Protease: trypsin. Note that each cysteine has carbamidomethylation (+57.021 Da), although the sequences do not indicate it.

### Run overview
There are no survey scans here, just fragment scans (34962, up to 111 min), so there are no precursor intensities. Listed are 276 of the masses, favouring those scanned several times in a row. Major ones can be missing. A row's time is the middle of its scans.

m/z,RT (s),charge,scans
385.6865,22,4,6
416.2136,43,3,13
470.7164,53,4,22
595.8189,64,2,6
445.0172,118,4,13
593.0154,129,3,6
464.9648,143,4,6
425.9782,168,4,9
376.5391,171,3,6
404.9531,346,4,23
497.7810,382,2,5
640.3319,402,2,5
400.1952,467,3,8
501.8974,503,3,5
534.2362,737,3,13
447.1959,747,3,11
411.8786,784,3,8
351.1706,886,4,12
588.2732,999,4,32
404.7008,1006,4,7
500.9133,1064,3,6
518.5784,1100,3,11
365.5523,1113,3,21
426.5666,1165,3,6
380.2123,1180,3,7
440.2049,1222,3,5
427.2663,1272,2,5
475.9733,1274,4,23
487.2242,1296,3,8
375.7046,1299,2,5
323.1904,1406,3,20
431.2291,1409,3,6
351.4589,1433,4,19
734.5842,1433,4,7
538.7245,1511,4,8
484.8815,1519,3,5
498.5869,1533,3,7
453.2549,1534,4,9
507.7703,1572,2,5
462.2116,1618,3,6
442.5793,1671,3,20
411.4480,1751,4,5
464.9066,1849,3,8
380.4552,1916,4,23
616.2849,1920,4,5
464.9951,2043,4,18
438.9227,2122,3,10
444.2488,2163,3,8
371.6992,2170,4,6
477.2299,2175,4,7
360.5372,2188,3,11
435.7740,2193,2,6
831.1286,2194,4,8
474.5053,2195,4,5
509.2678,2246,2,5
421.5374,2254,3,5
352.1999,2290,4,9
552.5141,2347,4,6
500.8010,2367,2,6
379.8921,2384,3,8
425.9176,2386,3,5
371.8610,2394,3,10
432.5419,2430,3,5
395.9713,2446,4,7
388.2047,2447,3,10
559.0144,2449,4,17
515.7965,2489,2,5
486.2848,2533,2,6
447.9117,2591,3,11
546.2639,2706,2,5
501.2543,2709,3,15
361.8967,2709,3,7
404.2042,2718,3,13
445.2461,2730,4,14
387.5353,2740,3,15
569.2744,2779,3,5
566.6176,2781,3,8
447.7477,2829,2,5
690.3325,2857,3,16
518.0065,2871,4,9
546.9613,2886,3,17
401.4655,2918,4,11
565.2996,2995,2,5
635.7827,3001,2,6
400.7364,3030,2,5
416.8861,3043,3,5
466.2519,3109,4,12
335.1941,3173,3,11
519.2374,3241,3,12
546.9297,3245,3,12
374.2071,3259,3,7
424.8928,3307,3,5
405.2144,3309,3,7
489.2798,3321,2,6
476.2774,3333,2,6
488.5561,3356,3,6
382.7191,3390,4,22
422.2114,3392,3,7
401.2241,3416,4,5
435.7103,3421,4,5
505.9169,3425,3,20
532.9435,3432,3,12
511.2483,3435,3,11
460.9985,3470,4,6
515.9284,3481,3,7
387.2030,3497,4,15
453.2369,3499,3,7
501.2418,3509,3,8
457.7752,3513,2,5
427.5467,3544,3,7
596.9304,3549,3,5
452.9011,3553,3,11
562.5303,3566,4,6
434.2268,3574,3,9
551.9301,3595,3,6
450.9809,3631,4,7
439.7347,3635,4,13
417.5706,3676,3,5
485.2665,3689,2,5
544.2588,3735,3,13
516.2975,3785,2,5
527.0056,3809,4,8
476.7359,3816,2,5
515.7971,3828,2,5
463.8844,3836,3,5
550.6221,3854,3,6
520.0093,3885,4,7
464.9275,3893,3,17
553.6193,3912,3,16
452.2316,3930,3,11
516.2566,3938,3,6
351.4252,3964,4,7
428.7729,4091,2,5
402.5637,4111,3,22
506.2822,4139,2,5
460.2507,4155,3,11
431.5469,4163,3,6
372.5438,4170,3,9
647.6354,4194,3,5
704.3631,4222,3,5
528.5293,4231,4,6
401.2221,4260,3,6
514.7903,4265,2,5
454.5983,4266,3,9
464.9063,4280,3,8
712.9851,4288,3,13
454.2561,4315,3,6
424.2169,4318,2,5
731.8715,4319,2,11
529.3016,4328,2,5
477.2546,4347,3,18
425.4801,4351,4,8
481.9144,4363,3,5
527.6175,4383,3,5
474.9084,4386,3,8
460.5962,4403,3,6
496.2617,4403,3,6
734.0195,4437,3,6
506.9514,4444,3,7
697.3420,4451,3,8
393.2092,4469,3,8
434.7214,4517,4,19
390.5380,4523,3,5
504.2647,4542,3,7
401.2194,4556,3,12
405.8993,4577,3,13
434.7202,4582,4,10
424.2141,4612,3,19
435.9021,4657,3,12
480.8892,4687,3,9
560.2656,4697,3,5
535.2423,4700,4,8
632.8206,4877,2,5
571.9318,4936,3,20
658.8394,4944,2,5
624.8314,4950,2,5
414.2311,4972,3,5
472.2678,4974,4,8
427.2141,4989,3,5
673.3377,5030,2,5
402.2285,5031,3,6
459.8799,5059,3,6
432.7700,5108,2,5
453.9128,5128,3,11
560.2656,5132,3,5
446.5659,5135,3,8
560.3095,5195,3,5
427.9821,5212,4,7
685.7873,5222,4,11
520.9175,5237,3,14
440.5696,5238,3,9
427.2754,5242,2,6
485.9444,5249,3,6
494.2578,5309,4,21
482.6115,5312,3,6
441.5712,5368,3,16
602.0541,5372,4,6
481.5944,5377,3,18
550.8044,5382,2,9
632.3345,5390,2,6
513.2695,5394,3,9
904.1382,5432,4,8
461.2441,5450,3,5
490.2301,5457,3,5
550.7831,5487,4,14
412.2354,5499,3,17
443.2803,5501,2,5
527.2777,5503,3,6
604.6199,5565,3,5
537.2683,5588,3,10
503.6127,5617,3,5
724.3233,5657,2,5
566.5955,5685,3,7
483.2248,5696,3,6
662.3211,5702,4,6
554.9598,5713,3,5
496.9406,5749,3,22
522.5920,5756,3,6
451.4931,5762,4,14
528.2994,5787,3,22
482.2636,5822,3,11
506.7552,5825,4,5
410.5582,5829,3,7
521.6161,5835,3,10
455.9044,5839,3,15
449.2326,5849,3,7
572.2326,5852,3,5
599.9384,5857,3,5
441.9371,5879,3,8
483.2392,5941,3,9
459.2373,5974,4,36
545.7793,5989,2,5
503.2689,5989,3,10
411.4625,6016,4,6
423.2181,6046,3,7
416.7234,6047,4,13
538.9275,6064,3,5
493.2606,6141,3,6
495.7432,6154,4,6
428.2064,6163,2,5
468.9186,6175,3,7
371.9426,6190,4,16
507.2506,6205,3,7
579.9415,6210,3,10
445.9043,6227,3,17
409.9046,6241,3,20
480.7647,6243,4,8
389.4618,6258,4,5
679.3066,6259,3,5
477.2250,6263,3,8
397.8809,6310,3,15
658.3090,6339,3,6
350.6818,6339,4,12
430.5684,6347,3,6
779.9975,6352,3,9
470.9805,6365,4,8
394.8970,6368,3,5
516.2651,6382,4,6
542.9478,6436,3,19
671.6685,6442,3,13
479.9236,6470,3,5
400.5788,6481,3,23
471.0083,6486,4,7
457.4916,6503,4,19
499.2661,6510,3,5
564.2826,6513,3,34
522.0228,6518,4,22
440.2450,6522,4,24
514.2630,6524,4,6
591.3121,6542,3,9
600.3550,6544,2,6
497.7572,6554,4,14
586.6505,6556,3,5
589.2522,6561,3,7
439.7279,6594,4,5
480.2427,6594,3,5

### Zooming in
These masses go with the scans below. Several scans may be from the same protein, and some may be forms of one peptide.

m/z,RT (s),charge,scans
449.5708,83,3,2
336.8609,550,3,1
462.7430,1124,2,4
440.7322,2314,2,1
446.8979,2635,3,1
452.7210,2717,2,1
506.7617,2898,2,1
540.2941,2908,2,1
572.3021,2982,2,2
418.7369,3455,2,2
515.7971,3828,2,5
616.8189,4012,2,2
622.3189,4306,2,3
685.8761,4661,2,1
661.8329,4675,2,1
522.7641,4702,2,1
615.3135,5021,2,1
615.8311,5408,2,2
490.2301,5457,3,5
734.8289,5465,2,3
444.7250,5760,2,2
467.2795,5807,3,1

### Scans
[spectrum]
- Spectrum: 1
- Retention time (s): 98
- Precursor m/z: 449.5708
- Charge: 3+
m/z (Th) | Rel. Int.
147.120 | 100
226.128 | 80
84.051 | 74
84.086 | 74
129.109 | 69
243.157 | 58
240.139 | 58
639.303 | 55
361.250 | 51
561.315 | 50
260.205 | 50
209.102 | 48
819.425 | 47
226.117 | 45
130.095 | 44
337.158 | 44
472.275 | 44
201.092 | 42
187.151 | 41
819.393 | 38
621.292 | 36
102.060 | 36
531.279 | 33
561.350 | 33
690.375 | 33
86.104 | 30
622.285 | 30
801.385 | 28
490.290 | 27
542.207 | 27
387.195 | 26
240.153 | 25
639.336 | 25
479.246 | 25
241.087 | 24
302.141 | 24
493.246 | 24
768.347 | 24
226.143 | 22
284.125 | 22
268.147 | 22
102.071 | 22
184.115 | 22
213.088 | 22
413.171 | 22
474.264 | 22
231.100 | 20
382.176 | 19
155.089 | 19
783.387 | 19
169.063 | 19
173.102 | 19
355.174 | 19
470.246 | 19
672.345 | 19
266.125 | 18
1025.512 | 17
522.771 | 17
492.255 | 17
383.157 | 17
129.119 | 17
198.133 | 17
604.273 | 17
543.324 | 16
Peaks accounted for: {"260.205": "y2 +IK", "361.250": "y3 +T", "490.290": "y4 +E", "561.315": "y5 +A", "690.375": "y6 +E", "819.425": "y7 +E", "474.264": "y8^2+ +K", "531.279": "y9^2+ +N", "472.275": "y4-H2O", "543.324": "y5-H2O", "672.345": "y6-H2O", "801.385": "y7-H2O", "522.771": "y9-NH3^2+", "169.063": "b2-H2O", "382.176": "b4-H2O", "383.157": "b4-NH3", "639.303": "b6-H2O", "768.347": "b7-H2O", "387.195": "internal KEE"}
Assignment: EGVNKEEAETIK (near certain, 99%)

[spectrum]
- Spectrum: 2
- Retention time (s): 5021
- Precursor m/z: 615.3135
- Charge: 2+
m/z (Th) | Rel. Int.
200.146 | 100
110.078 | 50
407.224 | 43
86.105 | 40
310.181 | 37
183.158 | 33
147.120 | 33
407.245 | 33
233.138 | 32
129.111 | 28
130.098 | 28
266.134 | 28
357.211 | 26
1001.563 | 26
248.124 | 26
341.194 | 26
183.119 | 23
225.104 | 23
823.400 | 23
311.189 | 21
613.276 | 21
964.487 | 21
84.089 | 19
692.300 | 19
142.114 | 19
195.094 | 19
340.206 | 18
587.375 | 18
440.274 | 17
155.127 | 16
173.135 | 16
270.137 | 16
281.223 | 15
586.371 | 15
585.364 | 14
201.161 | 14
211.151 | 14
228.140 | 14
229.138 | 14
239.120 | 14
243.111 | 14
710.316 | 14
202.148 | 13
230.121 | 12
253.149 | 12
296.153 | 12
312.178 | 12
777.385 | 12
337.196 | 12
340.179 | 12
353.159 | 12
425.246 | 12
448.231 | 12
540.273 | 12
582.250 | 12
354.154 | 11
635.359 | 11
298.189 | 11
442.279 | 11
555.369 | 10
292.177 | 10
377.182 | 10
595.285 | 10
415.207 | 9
Peaks accounted for: {"310.181": "y2 +YK", "407.224": "y3 +P", "964.487": "y8", "353.159": "b4", "595.285": "b6 +LE", "710.316": "b7 +D", "823.400": "b8 +L", "448.231": "b5-H2O", "692.300": "b7-H2O"}
Assignment: AGHSLEDLPYK (very likely, 90%)

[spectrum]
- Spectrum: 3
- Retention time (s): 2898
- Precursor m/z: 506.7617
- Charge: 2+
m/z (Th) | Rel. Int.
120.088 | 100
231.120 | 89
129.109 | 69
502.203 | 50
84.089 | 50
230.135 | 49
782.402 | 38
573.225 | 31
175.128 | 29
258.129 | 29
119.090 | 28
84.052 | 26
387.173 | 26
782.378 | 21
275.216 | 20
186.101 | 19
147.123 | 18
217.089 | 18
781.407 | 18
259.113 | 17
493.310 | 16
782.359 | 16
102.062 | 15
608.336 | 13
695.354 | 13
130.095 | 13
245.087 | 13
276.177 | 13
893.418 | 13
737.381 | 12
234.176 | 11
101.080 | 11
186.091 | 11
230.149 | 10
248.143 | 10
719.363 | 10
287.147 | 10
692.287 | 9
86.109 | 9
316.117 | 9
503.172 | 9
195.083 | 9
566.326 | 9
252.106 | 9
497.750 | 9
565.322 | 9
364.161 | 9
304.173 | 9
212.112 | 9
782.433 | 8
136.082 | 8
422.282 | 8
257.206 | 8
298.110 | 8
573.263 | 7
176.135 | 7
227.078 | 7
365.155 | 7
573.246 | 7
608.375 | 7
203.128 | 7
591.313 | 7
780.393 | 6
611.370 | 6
Peaks accounted for: {"422.282": "y3 +FKK", "493.310": "y4 +A", "608.336": "y5 +D", "737.381": "y6 +E", "591.313": "y5-NH3", "719.363": "y6-H2O", "258.129": "b2-H2O", "259.113": "b2-NH3", "387.173": "b3-H2O", "503.172": "b4-NH3", "573.225": "b5-H2O", "248.143": "a2", "497.750": "p-H2O^2+"}
Assignment: QFEDAFKK (very likely, 95%)

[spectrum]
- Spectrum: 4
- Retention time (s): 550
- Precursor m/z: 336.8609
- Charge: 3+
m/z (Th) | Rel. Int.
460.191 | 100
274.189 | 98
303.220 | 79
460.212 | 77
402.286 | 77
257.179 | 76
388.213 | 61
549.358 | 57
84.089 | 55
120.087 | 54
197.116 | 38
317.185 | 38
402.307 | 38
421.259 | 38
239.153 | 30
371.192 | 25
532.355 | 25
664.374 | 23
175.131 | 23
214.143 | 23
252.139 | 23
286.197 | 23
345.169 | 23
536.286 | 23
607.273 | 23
Peaks accounted for: {"303.220": "y2 +RK", "402.286": "y3 +V", "549.358": "y4 +F", "664.374": "y5 +D", "345.169": "b3 +RGM", "460.191": "b4 +D", "607.273": "b5 +F"}
Assignment: RGMDFVRK (very likely, 90%)

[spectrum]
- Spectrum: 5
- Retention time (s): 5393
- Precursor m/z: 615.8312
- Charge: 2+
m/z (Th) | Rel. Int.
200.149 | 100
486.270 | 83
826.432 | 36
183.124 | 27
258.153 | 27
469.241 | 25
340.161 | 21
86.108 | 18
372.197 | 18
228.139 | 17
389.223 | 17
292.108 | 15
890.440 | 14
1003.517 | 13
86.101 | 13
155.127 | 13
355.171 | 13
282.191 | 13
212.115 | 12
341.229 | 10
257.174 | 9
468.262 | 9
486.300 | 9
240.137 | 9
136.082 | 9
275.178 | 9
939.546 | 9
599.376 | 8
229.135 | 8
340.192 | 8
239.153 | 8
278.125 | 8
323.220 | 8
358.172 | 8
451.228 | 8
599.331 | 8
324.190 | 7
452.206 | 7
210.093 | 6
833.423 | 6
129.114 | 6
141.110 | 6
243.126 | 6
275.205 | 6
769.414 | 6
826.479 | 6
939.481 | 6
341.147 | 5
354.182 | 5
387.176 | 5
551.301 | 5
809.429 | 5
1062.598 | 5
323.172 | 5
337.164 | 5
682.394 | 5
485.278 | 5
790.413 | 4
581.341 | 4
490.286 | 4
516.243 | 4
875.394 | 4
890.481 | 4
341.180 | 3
Peaks accounted for: {"275.178": "y2 +QK", "389.223": "y3 +N", "486.270": "y4 +P", "833.423": "y7 +SM[Oxidation]L", "890.440": "y8 +G", "1003.517": "y9 +I", "228.139": "b2 +NL", "485.278": "b5 +IGS", "372.197": "y3-NH3", "468.262": "y4-H2O", "469.241": "y4-NH3", "682.394": "y6-CH4SO", "324.190": "b3-NH3", "939.481": "b9-NH3"}
Assignment: NLIGSM[Oxidation]LPNQK (near certain, 99%)

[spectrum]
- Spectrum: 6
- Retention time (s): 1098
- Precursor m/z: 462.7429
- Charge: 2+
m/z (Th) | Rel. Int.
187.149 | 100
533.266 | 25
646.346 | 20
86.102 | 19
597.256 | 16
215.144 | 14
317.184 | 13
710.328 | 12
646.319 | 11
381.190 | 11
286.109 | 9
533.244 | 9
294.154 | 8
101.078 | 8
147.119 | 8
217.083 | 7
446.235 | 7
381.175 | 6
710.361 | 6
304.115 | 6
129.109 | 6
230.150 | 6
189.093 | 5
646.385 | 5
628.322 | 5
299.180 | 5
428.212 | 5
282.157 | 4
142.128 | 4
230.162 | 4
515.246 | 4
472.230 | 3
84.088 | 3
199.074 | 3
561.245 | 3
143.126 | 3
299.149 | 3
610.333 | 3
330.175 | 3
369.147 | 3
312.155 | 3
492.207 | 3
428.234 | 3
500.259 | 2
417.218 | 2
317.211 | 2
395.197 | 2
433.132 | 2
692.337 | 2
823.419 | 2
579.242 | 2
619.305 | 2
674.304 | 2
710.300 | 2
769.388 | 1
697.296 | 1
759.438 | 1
Peaks accounted for: {"294.154": "y2 +M[Oxidation]K", "381.175": "y3 +S", "597.256": "y5 +SE", "710.328": "y6 +L", "823.419": "y7 +L", "230.150": "y2-CH4SO", "492.207": "y4-H2O", "579.242": "y5-H2O", "692.337": "y6-H2O"}
Assignment: TLLSESM[Oxidation]K (very likely, 90%)

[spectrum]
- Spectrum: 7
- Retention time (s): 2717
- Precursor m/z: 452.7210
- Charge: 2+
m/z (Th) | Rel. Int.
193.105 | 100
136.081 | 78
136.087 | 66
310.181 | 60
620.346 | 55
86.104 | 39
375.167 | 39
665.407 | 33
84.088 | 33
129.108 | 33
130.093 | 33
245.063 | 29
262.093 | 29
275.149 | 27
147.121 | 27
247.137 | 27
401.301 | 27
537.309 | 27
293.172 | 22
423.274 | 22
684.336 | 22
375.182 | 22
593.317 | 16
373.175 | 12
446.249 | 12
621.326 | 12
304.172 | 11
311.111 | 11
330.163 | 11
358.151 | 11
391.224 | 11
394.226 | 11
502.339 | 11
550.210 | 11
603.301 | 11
Peaks accounted for: {"310.181": "y2 +YK", "537.309": "y4 +NL", "684.336": "y5 +M[Oxidation]"}
Assignment: GYM[Oxidation]NLYK (very likely, 90%)

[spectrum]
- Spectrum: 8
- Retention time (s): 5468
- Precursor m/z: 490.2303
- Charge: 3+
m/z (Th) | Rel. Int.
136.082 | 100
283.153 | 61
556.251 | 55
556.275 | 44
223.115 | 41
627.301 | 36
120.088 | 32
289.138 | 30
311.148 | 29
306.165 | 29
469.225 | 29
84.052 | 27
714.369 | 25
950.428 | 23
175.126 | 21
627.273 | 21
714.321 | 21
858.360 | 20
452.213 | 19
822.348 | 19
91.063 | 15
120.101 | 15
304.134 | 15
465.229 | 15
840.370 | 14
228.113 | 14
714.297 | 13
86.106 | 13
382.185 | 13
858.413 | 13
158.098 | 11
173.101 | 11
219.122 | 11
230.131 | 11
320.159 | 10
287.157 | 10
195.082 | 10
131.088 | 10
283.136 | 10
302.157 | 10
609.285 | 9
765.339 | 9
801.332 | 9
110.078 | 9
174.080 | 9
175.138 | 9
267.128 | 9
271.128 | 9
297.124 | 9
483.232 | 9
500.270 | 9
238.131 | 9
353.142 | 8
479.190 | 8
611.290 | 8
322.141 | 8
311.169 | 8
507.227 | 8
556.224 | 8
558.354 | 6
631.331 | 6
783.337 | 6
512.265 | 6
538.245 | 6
Peaks accounted for: {"306.165": "y2 +MR", "469.225": "y3 +Y", "556.251": "y4 +S", "627.301": "y5 +A", "714.321": "y6 +S", "858.360": "y8 +GS", "382.185": "b3 +YFA", "483.232": "b4 +T", "611.290": "b5 +Q", "289.138": "y2-NH3", "538.245": "y4-H2O", "609.285": "y5-H2O", "783.337": "y7-H2O", "840.370": "y8-H2O", "304.134": "internal ASY-H2O", "322.141": "internal ASY"}
Assignment: YFATQGSSASYMR (near certain, 99%)

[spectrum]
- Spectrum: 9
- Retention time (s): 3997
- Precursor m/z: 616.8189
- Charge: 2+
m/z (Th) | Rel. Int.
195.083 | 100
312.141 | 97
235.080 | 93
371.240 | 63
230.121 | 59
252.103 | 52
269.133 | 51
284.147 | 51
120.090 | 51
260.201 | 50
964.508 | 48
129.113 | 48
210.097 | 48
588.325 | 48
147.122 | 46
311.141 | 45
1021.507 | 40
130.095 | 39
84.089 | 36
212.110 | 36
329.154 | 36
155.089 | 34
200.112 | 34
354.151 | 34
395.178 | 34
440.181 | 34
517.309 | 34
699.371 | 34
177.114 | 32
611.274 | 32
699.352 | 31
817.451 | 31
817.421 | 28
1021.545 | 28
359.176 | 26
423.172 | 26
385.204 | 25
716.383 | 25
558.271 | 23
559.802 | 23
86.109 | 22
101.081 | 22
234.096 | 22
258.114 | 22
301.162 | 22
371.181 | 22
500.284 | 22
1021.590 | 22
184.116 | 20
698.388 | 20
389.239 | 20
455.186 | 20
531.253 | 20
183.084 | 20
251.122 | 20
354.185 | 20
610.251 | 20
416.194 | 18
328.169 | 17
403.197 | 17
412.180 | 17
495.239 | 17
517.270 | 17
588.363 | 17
Peaks accounted for: {"260.201": "y2 +LK", "389.239": "y3 +E", "588.325": "y5 +AQ", "716.383": "y6 +Q", "817.451": "y7 +T", "964.508": "y8 +F", "1021.545": "y9 +G", "559.802": "y10^2+ +P", "416.194": "b4", "698.388": "y6-H2O", "699.371": "y6-NH3", "252.103": "b3-NH3"}
Assignment: NPGFTQAQELK (near certain, 99%)

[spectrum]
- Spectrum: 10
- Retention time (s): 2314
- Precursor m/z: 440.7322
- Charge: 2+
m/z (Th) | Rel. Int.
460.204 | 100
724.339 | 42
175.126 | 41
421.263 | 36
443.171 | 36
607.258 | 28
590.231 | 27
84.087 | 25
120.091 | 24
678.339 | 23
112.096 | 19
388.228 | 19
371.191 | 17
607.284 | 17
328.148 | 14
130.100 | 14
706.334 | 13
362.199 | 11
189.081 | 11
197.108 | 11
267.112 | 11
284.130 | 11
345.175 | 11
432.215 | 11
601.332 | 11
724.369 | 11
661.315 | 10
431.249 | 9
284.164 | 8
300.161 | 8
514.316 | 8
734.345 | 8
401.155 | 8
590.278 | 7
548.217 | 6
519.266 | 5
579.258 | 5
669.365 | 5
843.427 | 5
Peaks accounted for: {"421.263": "y3 +FVR", "724.339": "y6 +GMD", "345.175": "b3 +RGM", "460.204": "b4 +D", "607.258": "b5 +F", "706.334": "b6 +V", "519.266": "y4-NH3", "197.108": "b2-NH3", "328.148": "b3-NH3", "443.171": "b4-NH3", "590.231": "b5-NH3", "678.339": "a6", "432.215": "p-NH3^2+"}
Assignment: RGMDFVR (very likely, 95%)

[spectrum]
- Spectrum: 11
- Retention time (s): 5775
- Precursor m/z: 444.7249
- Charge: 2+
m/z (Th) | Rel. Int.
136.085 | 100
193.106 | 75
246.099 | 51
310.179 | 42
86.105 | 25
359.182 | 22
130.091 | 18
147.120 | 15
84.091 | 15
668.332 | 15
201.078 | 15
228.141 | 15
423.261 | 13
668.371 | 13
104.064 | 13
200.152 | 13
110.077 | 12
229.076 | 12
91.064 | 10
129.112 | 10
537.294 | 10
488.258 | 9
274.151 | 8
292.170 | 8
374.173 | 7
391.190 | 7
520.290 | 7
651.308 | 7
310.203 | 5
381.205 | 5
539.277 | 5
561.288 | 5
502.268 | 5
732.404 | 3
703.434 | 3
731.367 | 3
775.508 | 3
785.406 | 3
Peaks accounted for: {"310.179": "y2 +YK", "423.261": "y3 +L", "537.294": "y4 +N", "668.332": "y5 +M", "651.308": "y5-NH3"}
Assignment: GYMNLYK (very likely, 90%)

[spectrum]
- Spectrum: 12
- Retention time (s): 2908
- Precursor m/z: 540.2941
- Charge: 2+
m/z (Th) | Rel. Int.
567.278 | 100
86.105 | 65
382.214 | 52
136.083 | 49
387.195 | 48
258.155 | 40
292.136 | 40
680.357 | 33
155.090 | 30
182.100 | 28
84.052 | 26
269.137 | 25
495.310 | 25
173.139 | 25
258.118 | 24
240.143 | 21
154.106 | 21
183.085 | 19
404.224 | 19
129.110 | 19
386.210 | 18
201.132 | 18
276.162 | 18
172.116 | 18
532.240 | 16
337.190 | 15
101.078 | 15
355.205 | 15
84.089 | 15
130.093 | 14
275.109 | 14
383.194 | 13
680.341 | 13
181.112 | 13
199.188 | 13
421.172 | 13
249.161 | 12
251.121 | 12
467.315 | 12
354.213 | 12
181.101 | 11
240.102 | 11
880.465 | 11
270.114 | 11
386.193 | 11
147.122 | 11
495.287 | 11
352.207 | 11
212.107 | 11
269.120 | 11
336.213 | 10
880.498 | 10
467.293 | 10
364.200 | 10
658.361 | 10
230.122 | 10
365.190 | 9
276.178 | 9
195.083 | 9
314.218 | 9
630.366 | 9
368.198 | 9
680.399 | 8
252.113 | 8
Peaks accounted for: {"567.278": "y4", "680.357": "y5 +I", "880.465": "y7 +SL", "386.210": "y3-H2O", "387.195": "y3-NH3", "269.120": "b3-H2O", "382.214": "b4-H2O", "383.194": "b4-NH3", "495.287": "b5-H2O", "658.361": "b6-H2O", "421.172": "internal YQE"}
Assignment: QASLIYQEK (very likely, 90%)

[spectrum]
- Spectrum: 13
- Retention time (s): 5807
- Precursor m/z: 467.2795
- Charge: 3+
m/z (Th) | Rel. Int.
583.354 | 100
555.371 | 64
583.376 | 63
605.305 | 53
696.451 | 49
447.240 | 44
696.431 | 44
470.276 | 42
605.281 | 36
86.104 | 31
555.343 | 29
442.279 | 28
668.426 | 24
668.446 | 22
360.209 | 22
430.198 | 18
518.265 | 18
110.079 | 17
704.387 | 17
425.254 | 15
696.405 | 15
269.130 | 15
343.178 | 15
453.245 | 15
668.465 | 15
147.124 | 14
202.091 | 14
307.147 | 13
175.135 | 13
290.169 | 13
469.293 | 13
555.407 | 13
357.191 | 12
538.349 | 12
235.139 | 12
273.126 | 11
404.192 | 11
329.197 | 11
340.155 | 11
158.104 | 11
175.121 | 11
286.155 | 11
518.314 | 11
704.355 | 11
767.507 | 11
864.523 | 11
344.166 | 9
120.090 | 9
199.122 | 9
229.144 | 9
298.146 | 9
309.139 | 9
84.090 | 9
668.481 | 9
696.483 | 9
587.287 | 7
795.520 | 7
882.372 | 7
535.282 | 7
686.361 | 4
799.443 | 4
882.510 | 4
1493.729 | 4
Peaks accounted for: {"175.121": "y1 +R", "447.240": "y5", "518.265": "y6 +A", "605.305": "y7 +S", "704.355": "y8 +V", "286.155": "b2 +RE", "357.191": "b3 +A", "470.276": "b4 +L", "583.354": "b5 +L", "696.431": "b6 +I", "795.520": "b7 +V", "343.178": "y4-NH3", "430.198": "y5-NH3", "587.287": "y7-H2O", "686.361": "y8-H2O", "799.443": "y9-H2O", "269.130": "b2-NH3", "340.155": "b3-NH3", "453.245": "b4-NH3", "864.523": "b8-H2O", "329.197": "a3", "442.279": "a4", "668.446": "a6"}
Assignment: REALLIVSASGGAR (near certain, 99%)

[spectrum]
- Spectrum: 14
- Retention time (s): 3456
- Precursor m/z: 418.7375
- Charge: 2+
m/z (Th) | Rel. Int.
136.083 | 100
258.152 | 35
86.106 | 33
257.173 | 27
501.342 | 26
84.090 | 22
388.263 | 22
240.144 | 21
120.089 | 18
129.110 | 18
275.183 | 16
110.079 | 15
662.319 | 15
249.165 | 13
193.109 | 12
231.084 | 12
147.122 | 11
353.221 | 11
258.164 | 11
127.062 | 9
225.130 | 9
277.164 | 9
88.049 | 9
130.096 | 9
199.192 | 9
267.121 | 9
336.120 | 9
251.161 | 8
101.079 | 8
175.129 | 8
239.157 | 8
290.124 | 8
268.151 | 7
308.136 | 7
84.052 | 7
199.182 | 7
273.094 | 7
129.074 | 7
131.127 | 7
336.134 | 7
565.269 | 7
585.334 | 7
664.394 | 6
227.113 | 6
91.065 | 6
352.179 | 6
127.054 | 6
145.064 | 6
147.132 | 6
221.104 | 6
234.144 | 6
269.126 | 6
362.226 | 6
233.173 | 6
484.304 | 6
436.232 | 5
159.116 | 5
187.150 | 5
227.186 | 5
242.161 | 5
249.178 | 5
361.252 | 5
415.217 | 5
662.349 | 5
Peaks accounted for: {"388.263": "y3 +LQK", "501.342": "y4 +L", "664.394": "y5 +Y", "336.120": "b3 +DGY", "484.304": "y4-NH3"}
Assignment: DGYLLQK (likely, 80%)

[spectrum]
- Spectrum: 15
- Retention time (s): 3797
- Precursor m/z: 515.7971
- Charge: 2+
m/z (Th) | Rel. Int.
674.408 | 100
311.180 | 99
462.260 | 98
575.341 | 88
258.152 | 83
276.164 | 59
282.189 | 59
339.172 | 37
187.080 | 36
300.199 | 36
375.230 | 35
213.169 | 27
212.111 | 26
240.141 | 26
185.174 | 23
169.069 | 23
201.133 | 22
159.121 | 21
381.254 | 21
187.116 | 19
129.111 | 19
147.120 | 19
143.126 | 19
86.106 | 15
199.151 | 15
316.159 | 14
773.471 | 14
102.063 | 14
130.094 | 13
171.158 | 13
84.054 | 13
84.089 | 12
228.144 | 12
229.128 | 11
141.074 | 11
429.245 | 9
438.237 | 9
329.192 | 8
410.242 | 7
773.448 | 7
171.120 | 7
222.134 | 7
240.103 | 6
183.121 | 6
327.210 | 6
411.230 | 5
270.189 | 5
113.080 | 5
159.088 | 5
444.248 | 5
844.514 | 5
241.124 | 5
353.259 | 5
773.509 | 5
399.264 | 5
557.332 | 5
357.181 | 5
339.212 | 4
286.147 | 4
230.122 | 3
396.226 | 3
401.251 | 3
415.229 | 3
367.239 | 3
Peaks accounted for: {"375.230": "y3 +VEK", "462.260": "y4 +S", "575.341": "y5 +I", "674.408": "y6 +V", "773.471": "y7 +V", "844.514": "y8 +A", "357.181": "b4", "444.248": "y4-H2O", "557.332": "y5-H2O", "329.192": "y6-NH3^2+", "339.172": "b4-H2O", "438.237": "b5-H2O"}
Assignment: EGAVVISVEK (near certain, 99%)

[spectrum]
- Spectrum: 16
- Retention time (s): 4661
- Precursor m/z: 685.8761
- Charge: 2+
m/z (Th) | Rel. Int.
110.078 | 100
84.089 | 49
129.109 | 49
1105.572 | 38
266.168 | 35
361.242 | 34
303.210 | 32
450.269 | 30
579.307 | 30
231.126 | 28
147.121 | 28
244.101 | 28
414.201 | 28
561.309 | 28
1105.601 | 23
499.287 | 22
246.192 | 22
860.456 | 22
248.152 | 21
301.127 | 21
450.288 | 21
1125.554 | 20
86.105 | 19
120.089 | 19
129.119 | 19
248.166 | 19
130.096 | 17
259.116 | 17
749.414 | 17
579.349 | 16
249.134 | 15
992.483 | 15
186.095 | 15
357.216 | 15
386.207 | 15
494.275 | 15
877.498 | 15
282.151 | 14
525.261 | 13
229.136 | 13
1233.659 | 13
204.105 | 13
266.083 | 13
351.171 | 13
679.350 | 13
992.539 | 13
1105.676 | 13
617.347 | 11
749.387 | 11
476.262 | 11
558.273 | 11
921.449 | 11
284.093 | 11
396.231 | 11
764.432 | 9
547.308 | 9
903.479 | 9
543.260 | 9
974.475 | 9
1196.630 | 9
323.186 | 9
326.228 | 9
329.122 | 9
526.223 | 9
Peaks accounted for: {"450.269": "y4", "579.307": "y5 +E", "749.414": "y7 +GI", "1105.601": "y10 +LDQ", "617.347": "y11^2+ +K", "494.275": "b4", "679.350": "b6 +QG", "1125.554": "b10", "561.309": "y5-H2O", "860.456": "y8-NH3", "974.475": "y9-H2O", "248.152": "b2-H2O", "249.134": "b2-NH3", "476.262": "b4-H2O", "903.479": "b8-H2O"}
Assignment: HKLDQGIEFGVK (near certain, 99%)

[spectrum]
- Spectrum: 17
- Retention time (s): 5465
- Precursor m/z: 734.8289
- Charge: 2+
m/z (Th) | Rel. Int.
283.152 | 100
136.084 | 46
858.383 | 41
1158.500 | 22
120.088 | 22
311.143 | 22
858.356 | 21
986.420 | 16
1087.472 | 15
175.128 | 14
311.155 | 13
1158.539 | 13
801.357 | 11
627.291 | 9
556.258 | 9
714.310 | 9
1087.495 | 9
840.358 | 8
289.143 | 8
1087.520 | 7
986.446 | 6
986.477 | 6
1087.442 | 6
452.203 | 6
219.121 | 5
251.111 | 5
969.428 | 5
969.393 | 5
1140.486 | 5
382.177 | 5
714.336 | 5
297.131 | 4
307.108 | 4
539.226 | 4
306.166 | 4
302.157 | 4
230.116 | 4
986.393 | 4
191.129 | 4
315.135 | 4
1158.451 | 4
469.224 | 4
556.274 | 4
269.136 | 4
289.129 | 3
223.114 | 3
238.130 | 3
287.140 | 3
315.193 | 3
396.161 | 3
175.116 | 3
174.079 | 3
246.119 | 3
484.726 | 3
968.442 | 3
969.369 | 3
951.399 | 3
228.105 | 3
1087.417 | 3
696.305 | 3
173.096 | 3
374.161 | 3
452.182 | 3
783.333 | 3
Same neutral mass as scan 8, at another charge and at about the same time. The peaks in common include that scan's b3, y2, y3, y4, y5 and y6.
Peaks accounted for: {"175.116": "y1 +R", "306.166": "y2 +M", "469.224": "y3 +Y", "556.258": "y4 +S", "627.291": "y5 +A", "714.336": "y6 +S", "801.357": "y7 +S", "858.383": "y8 +G", "986.446": "y9 +Q", "1087.495": "y10 +T", "1158.539": "y11 +A", "311.143": "b2 +YF", "382.177": "b3 +A", "289.129": "y2-NH3", "452.203": "y3-NH3", "539.226": "y4-NH3", "696.305": "y6-H2O", "783.333": "y7-H2O", "840.358": "y8-H2O", "968.442": "y9-H2O", "969.393": "y9-NH3", "484.726": "y9-H2O^2+"}
Assignment: YFATQGSSASYMR (near certain, 99%)

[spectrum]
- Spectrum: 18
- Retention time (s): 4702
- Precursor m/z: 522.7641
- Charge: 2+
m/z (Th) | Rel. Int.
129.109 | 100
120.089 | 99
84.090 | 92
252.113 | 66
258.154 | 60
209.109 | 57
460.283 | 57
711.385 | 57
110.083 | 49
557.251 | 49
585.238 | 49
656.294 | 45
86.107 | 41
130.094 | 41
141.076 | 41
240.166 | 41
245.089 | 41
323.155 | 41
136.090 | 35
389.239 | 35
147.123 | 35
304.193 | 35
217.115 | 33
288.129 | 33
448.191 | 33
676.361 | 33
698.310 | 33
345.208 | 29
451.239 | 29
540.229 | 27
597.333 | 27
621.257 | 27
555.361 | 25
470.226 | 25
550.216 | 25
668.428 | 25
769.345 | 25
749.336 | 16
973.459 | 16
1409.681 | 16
Peaks accounted for: {"389.239": "y3 +LEK", "460.283": "y4 +A", "597.333": "y5 +H", "711.385": "y6 +N", "973.459": "y8 +DF", "448.191": "b4", "585.238": "b5 +H"}
Assignment: ADFNHALEK (very likely, 95%)

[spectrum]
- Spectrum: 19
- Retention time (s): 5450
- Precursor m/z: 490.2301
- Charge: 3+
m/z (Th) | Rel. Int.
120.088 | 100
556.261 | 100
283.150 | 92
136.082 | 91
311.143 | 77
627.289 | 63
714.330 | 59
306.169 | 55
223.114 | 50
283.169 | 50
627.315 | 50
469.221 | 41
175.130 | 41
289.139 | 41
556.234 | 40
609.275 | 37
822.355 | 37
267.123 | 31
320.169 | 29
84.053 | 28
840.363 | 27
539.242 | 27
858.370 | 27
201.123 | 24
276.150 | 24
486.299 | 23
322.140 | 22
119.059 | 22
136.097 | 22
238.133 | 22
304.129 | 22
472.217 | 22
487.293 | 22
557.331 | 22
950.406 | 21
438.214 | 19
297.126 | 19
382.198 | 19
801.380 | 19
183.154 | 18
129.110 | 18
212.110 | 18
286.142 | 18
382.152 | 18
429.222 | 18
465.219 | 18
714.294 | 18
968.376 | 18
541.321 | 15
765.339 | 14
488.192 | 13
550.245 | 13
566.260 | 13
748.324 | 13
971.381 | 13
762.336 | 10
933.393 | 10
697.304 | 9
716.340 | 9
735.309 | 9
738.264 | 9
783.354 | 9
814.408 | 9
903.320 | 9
The same precursor as scan 8 and at about the same time. Recurring here: that scan's y3, y4, y5, y6 and y8.
Peaks accounted for: {"469.221": "y3 +YMR", "556.261": "y4 +S", "627.289": "y5 +A", "714.330": "y6 +S", "858.370": "y8 +GS", "311.143": "b2 +YF", "609.275": "y5-H2O", "697.304": "y6-NH3", "783.354": "y7-H2O", "840.363": "y8-H2O", "465.219": "b4-H2O", "304.129": "internal ASY-H2O", "322.140": "internal ASY"}
Assignment: YFATQGSSASYMR (near certain, 99%)

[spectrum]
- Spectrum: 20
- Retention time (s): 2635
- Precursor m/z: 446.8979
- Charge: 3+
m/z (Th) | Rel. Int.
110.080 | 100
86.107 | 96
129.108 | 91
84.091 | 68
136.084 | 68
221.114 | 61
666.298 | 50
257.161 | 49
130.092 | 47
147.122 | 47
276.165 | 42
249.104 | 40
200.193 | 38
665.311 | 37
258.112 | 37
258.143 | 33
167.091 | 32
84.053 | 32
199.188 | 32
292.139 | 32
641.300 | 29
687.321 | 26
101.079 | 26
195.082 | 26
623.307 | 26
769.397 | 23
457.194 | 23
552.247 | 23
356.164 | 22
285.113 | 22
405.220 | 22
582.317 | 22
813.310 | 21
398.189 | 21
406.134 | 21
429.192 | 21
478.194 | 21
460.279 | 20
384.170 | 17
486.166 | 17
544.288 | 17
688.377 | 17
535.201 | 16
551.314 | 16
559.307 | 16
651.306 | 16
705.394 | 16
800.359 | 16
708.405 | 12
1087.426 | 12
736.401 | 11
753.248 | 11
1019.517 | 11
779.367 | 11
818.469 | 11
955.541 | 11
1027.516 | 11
Peaks accounted for: {"551.314": "y4", "276.165": "y4^2+", "769.397": "y6 +AM[Oxidation]", "1019.517": "y8 +HL", "457.194": "b4", "641.300": "b6 +LA", "257.161": "y2-H2O", "258.143": "y2-NH3", "705.394": "y6-CH4SO", "955.541": "y8-CH4SO", "623.307": "b6-H2O", "429.192": "a4"}
Assignment: TAM[Oxidation]HLAM[Oxidation]LYQK (very likely, 90%)

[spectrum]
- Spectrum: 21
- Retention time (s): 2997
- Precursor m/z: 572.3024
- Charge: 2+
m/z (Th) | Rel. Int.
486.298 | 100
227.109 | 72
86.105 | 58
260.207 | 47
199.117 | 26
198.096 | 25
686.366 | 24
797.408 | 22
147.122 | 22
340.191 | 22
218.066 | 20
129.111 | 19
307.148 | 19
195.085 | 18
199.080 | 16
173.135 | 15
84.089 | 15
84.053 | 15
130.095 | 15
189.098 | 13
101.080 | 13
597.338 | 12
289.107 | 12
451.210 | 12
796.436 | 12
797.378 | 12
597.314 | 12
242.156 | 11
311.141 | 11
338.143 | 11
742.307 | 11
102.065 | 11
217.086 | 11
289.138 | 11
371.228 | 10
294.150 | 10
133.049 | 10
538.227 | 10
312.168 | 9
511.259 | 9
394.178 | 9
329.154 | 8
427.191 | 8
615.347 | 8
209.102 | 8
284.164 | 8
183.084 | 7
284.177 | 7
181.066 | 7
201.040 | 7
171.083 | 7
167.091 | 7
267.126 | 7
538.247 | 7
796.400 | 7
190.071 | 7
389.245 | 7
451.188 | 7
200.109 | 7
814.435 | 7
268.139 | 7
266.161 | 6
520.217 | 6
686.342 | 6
Peaks accounted for: {"389.245": "y3 +ELK", "486.298": "y4 +P", "615.347": "y5 +E", "686.366": "y6 +A", "814.435": "y7 +Q", "217.086": "b2 +ES", "371.228": "y3-H2O", "597.314": "y5-H2O", "796.436": "y7-H2O", "797.408": "y7-NH3", "511.259": "b5-H2O", "340.191": "internal PEL"}
Assignment: ESIQAEPELK (near certain, 99%)

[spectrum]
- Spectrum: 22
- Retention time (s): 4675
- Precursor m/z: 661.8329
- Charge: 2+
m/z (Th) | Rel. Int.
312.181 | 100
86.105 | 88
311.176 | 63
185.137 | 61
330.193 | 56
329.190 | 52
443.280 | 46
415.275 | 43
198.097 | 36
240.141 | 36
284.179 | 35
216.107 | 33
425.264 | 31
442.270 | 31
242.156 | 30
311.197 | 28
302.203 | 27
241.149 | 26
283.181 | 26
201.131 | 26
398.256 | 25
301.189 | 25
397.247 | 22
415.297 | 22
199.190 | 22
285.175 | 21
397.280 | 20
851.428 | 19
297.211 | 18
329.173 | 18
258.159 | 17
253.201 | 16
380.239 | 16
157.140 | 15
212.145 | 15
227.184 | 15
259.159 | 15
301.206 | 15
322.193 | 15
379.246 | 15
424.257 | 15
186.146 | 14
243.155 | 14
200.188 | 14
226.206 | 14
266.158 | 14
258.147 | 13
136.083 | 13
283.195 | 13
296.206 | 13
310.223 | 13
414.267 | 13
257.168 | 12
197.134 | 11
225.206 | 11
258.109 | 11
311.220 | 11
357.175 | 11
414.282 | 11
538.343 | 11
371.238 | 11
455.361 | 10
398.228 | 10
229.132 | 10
Peaks accounted for: {"258.147": "y2-NH3"}
Assignment: TAMHLAM[Oxidation]LYQK (long shot, 30%); else TAM[Oxidation]HLAMLYQK (long shot, 30%)
Same sequence; the site is what is uncertain.

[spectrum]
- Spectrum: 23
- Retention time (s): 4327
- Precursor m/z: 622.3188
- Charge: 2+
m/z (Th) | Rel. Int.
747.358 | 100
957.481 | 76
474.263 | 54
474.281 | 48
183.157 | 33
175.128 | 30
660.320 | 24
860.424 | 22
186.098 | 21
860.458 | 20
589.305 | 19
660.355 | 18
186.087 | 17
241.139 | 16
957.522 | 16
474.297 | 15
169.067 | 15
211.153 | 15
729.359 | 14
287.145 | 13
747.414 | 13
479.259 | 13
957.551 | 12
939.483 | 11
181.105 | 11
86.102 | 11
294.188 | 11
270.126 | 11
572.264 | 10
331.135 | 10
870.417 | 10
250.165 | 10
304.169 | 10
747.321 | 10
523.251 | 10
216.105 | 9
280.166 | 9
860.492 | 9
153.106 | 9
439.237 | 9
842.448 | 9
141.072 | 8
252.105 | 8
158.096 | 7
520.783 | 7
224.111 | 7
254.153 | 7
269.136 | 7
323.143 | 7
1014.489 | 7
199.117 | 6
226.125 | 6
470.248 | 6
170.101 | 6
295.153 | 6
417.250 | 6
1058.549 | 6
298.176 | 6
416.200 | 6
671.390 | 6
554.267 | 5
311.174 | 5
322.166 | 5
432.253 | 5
Peaks accounted for: {"417.250": "y3 +IER", "474.263": "y4 +G", "589.305": "y5 +D", "660.320": "y6 +A", "747.358": "y7 +S", "860.458": "y8 +L", "479.259": "y9^2+ +P", "1058.549": "y10 +T", "186.087": "b2 +AN", "572.264": "y5-NH3", "729.359": "y7-H2O", "842.448": "y8-H2O", "939.483": "y9-H2O", "470.248": "y9-H2O^2+", "280.166": "internal PLS-H2O", "298.176": "internal PLS"}
Assignment: ANTPLSADGIER (near certain, 99%)

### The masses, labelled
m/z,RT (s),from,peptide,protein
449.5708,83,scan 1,EGVNKEEAETIK,rplL
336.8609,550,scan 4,RGMDFVRK,ATP-dependent nuclease subunit B (A0AAE7DTI2)
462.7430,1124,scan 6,TLLSESM[Oxidation]K,hopF
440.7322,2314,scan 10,RGMDFVR,ATP-dependent nuclease subunit B (A0AAE7DTI2)
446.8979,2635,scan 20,TAM[Oxidation]HLAM[Oxidation]LYQK,ATP-dependent nuclease subunit B (A0AAE7DTI2)
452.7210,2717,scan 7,GYM[Oxidation]NLYK,ATP-dependent nuclease subunit B (A0AAE7DTI2)
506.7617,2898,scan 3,QFEDAFKK,HP_0031
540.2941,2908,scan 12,QASLIYQEK,ATP-dependent nuclease subunit B (A0AAE7DTI2)
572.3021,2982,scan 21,ESIQAEPELK,ATP-dependent nuclease subunit B (A0AAE7DTI2)
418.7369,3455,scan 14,DGYLLQK (uncertain),"HAD-IA family hydrolase (A0ABD7CCS7), if the peptide is right"
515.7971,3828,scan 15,EGAVVISVEK,htrA
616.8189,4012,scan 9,NPGFTQAQELK,hopF
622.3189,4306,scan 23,ANTPLSADGIER,pseI
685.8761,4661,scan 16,HKLDQGIEFGVK,hopF
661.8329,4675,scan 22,TAMHLAM[Oxidation]LYQK (only a guess),"ATP-dependent nuclease subunit B (A0AAE7DTI2), if the peptide is right"
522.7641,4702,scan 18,ADFNHALEK,htrA
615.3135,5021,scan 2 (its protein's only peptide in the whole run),AGHSLEDLPYK,Amino acid permease (A0AAN1JYJ1) (rests on one peptide)
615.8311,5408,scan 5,NLIGSM[Oxidation]LPNQK,a variant or close relative of htrA
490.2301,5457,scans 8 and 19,YFATQGSSASYMR,hopF
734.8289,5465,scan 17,YFATQGSSASYMR,hopF
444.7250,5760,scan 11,GYMNLYK,ATP-dependent nuclease subunit B (A0AAE7DTI2)
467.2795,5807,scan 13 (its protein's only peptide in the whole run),REALLIVSASGGAR,accD (rests on one peptide)

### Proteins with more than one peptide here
- Scans 4, 7, 10, 11, 12, 20 and 21: 6 peptides of ATP-dependent nuclease subunit B (HK440_02265, A0AAE7DTI2). These scans cover residues 51-57, 80-90, 280-288, 366-373 and 411-420 of its 431 residues. Scan 22 may belong here too.
- Scans 5, 15 and 18: 3 peptides of HtrA (htrA, A0A5P6A7E8) or of its close relatives.
- Scans 6, 8, 9, 16, 17 and 19: 4 peptides of Hop family outer membrane protein HopF (hopF, A0A7K1NYD2). These scans cover residues 45-55, 85-92, 437-448 and 456-468 of its 480 residues.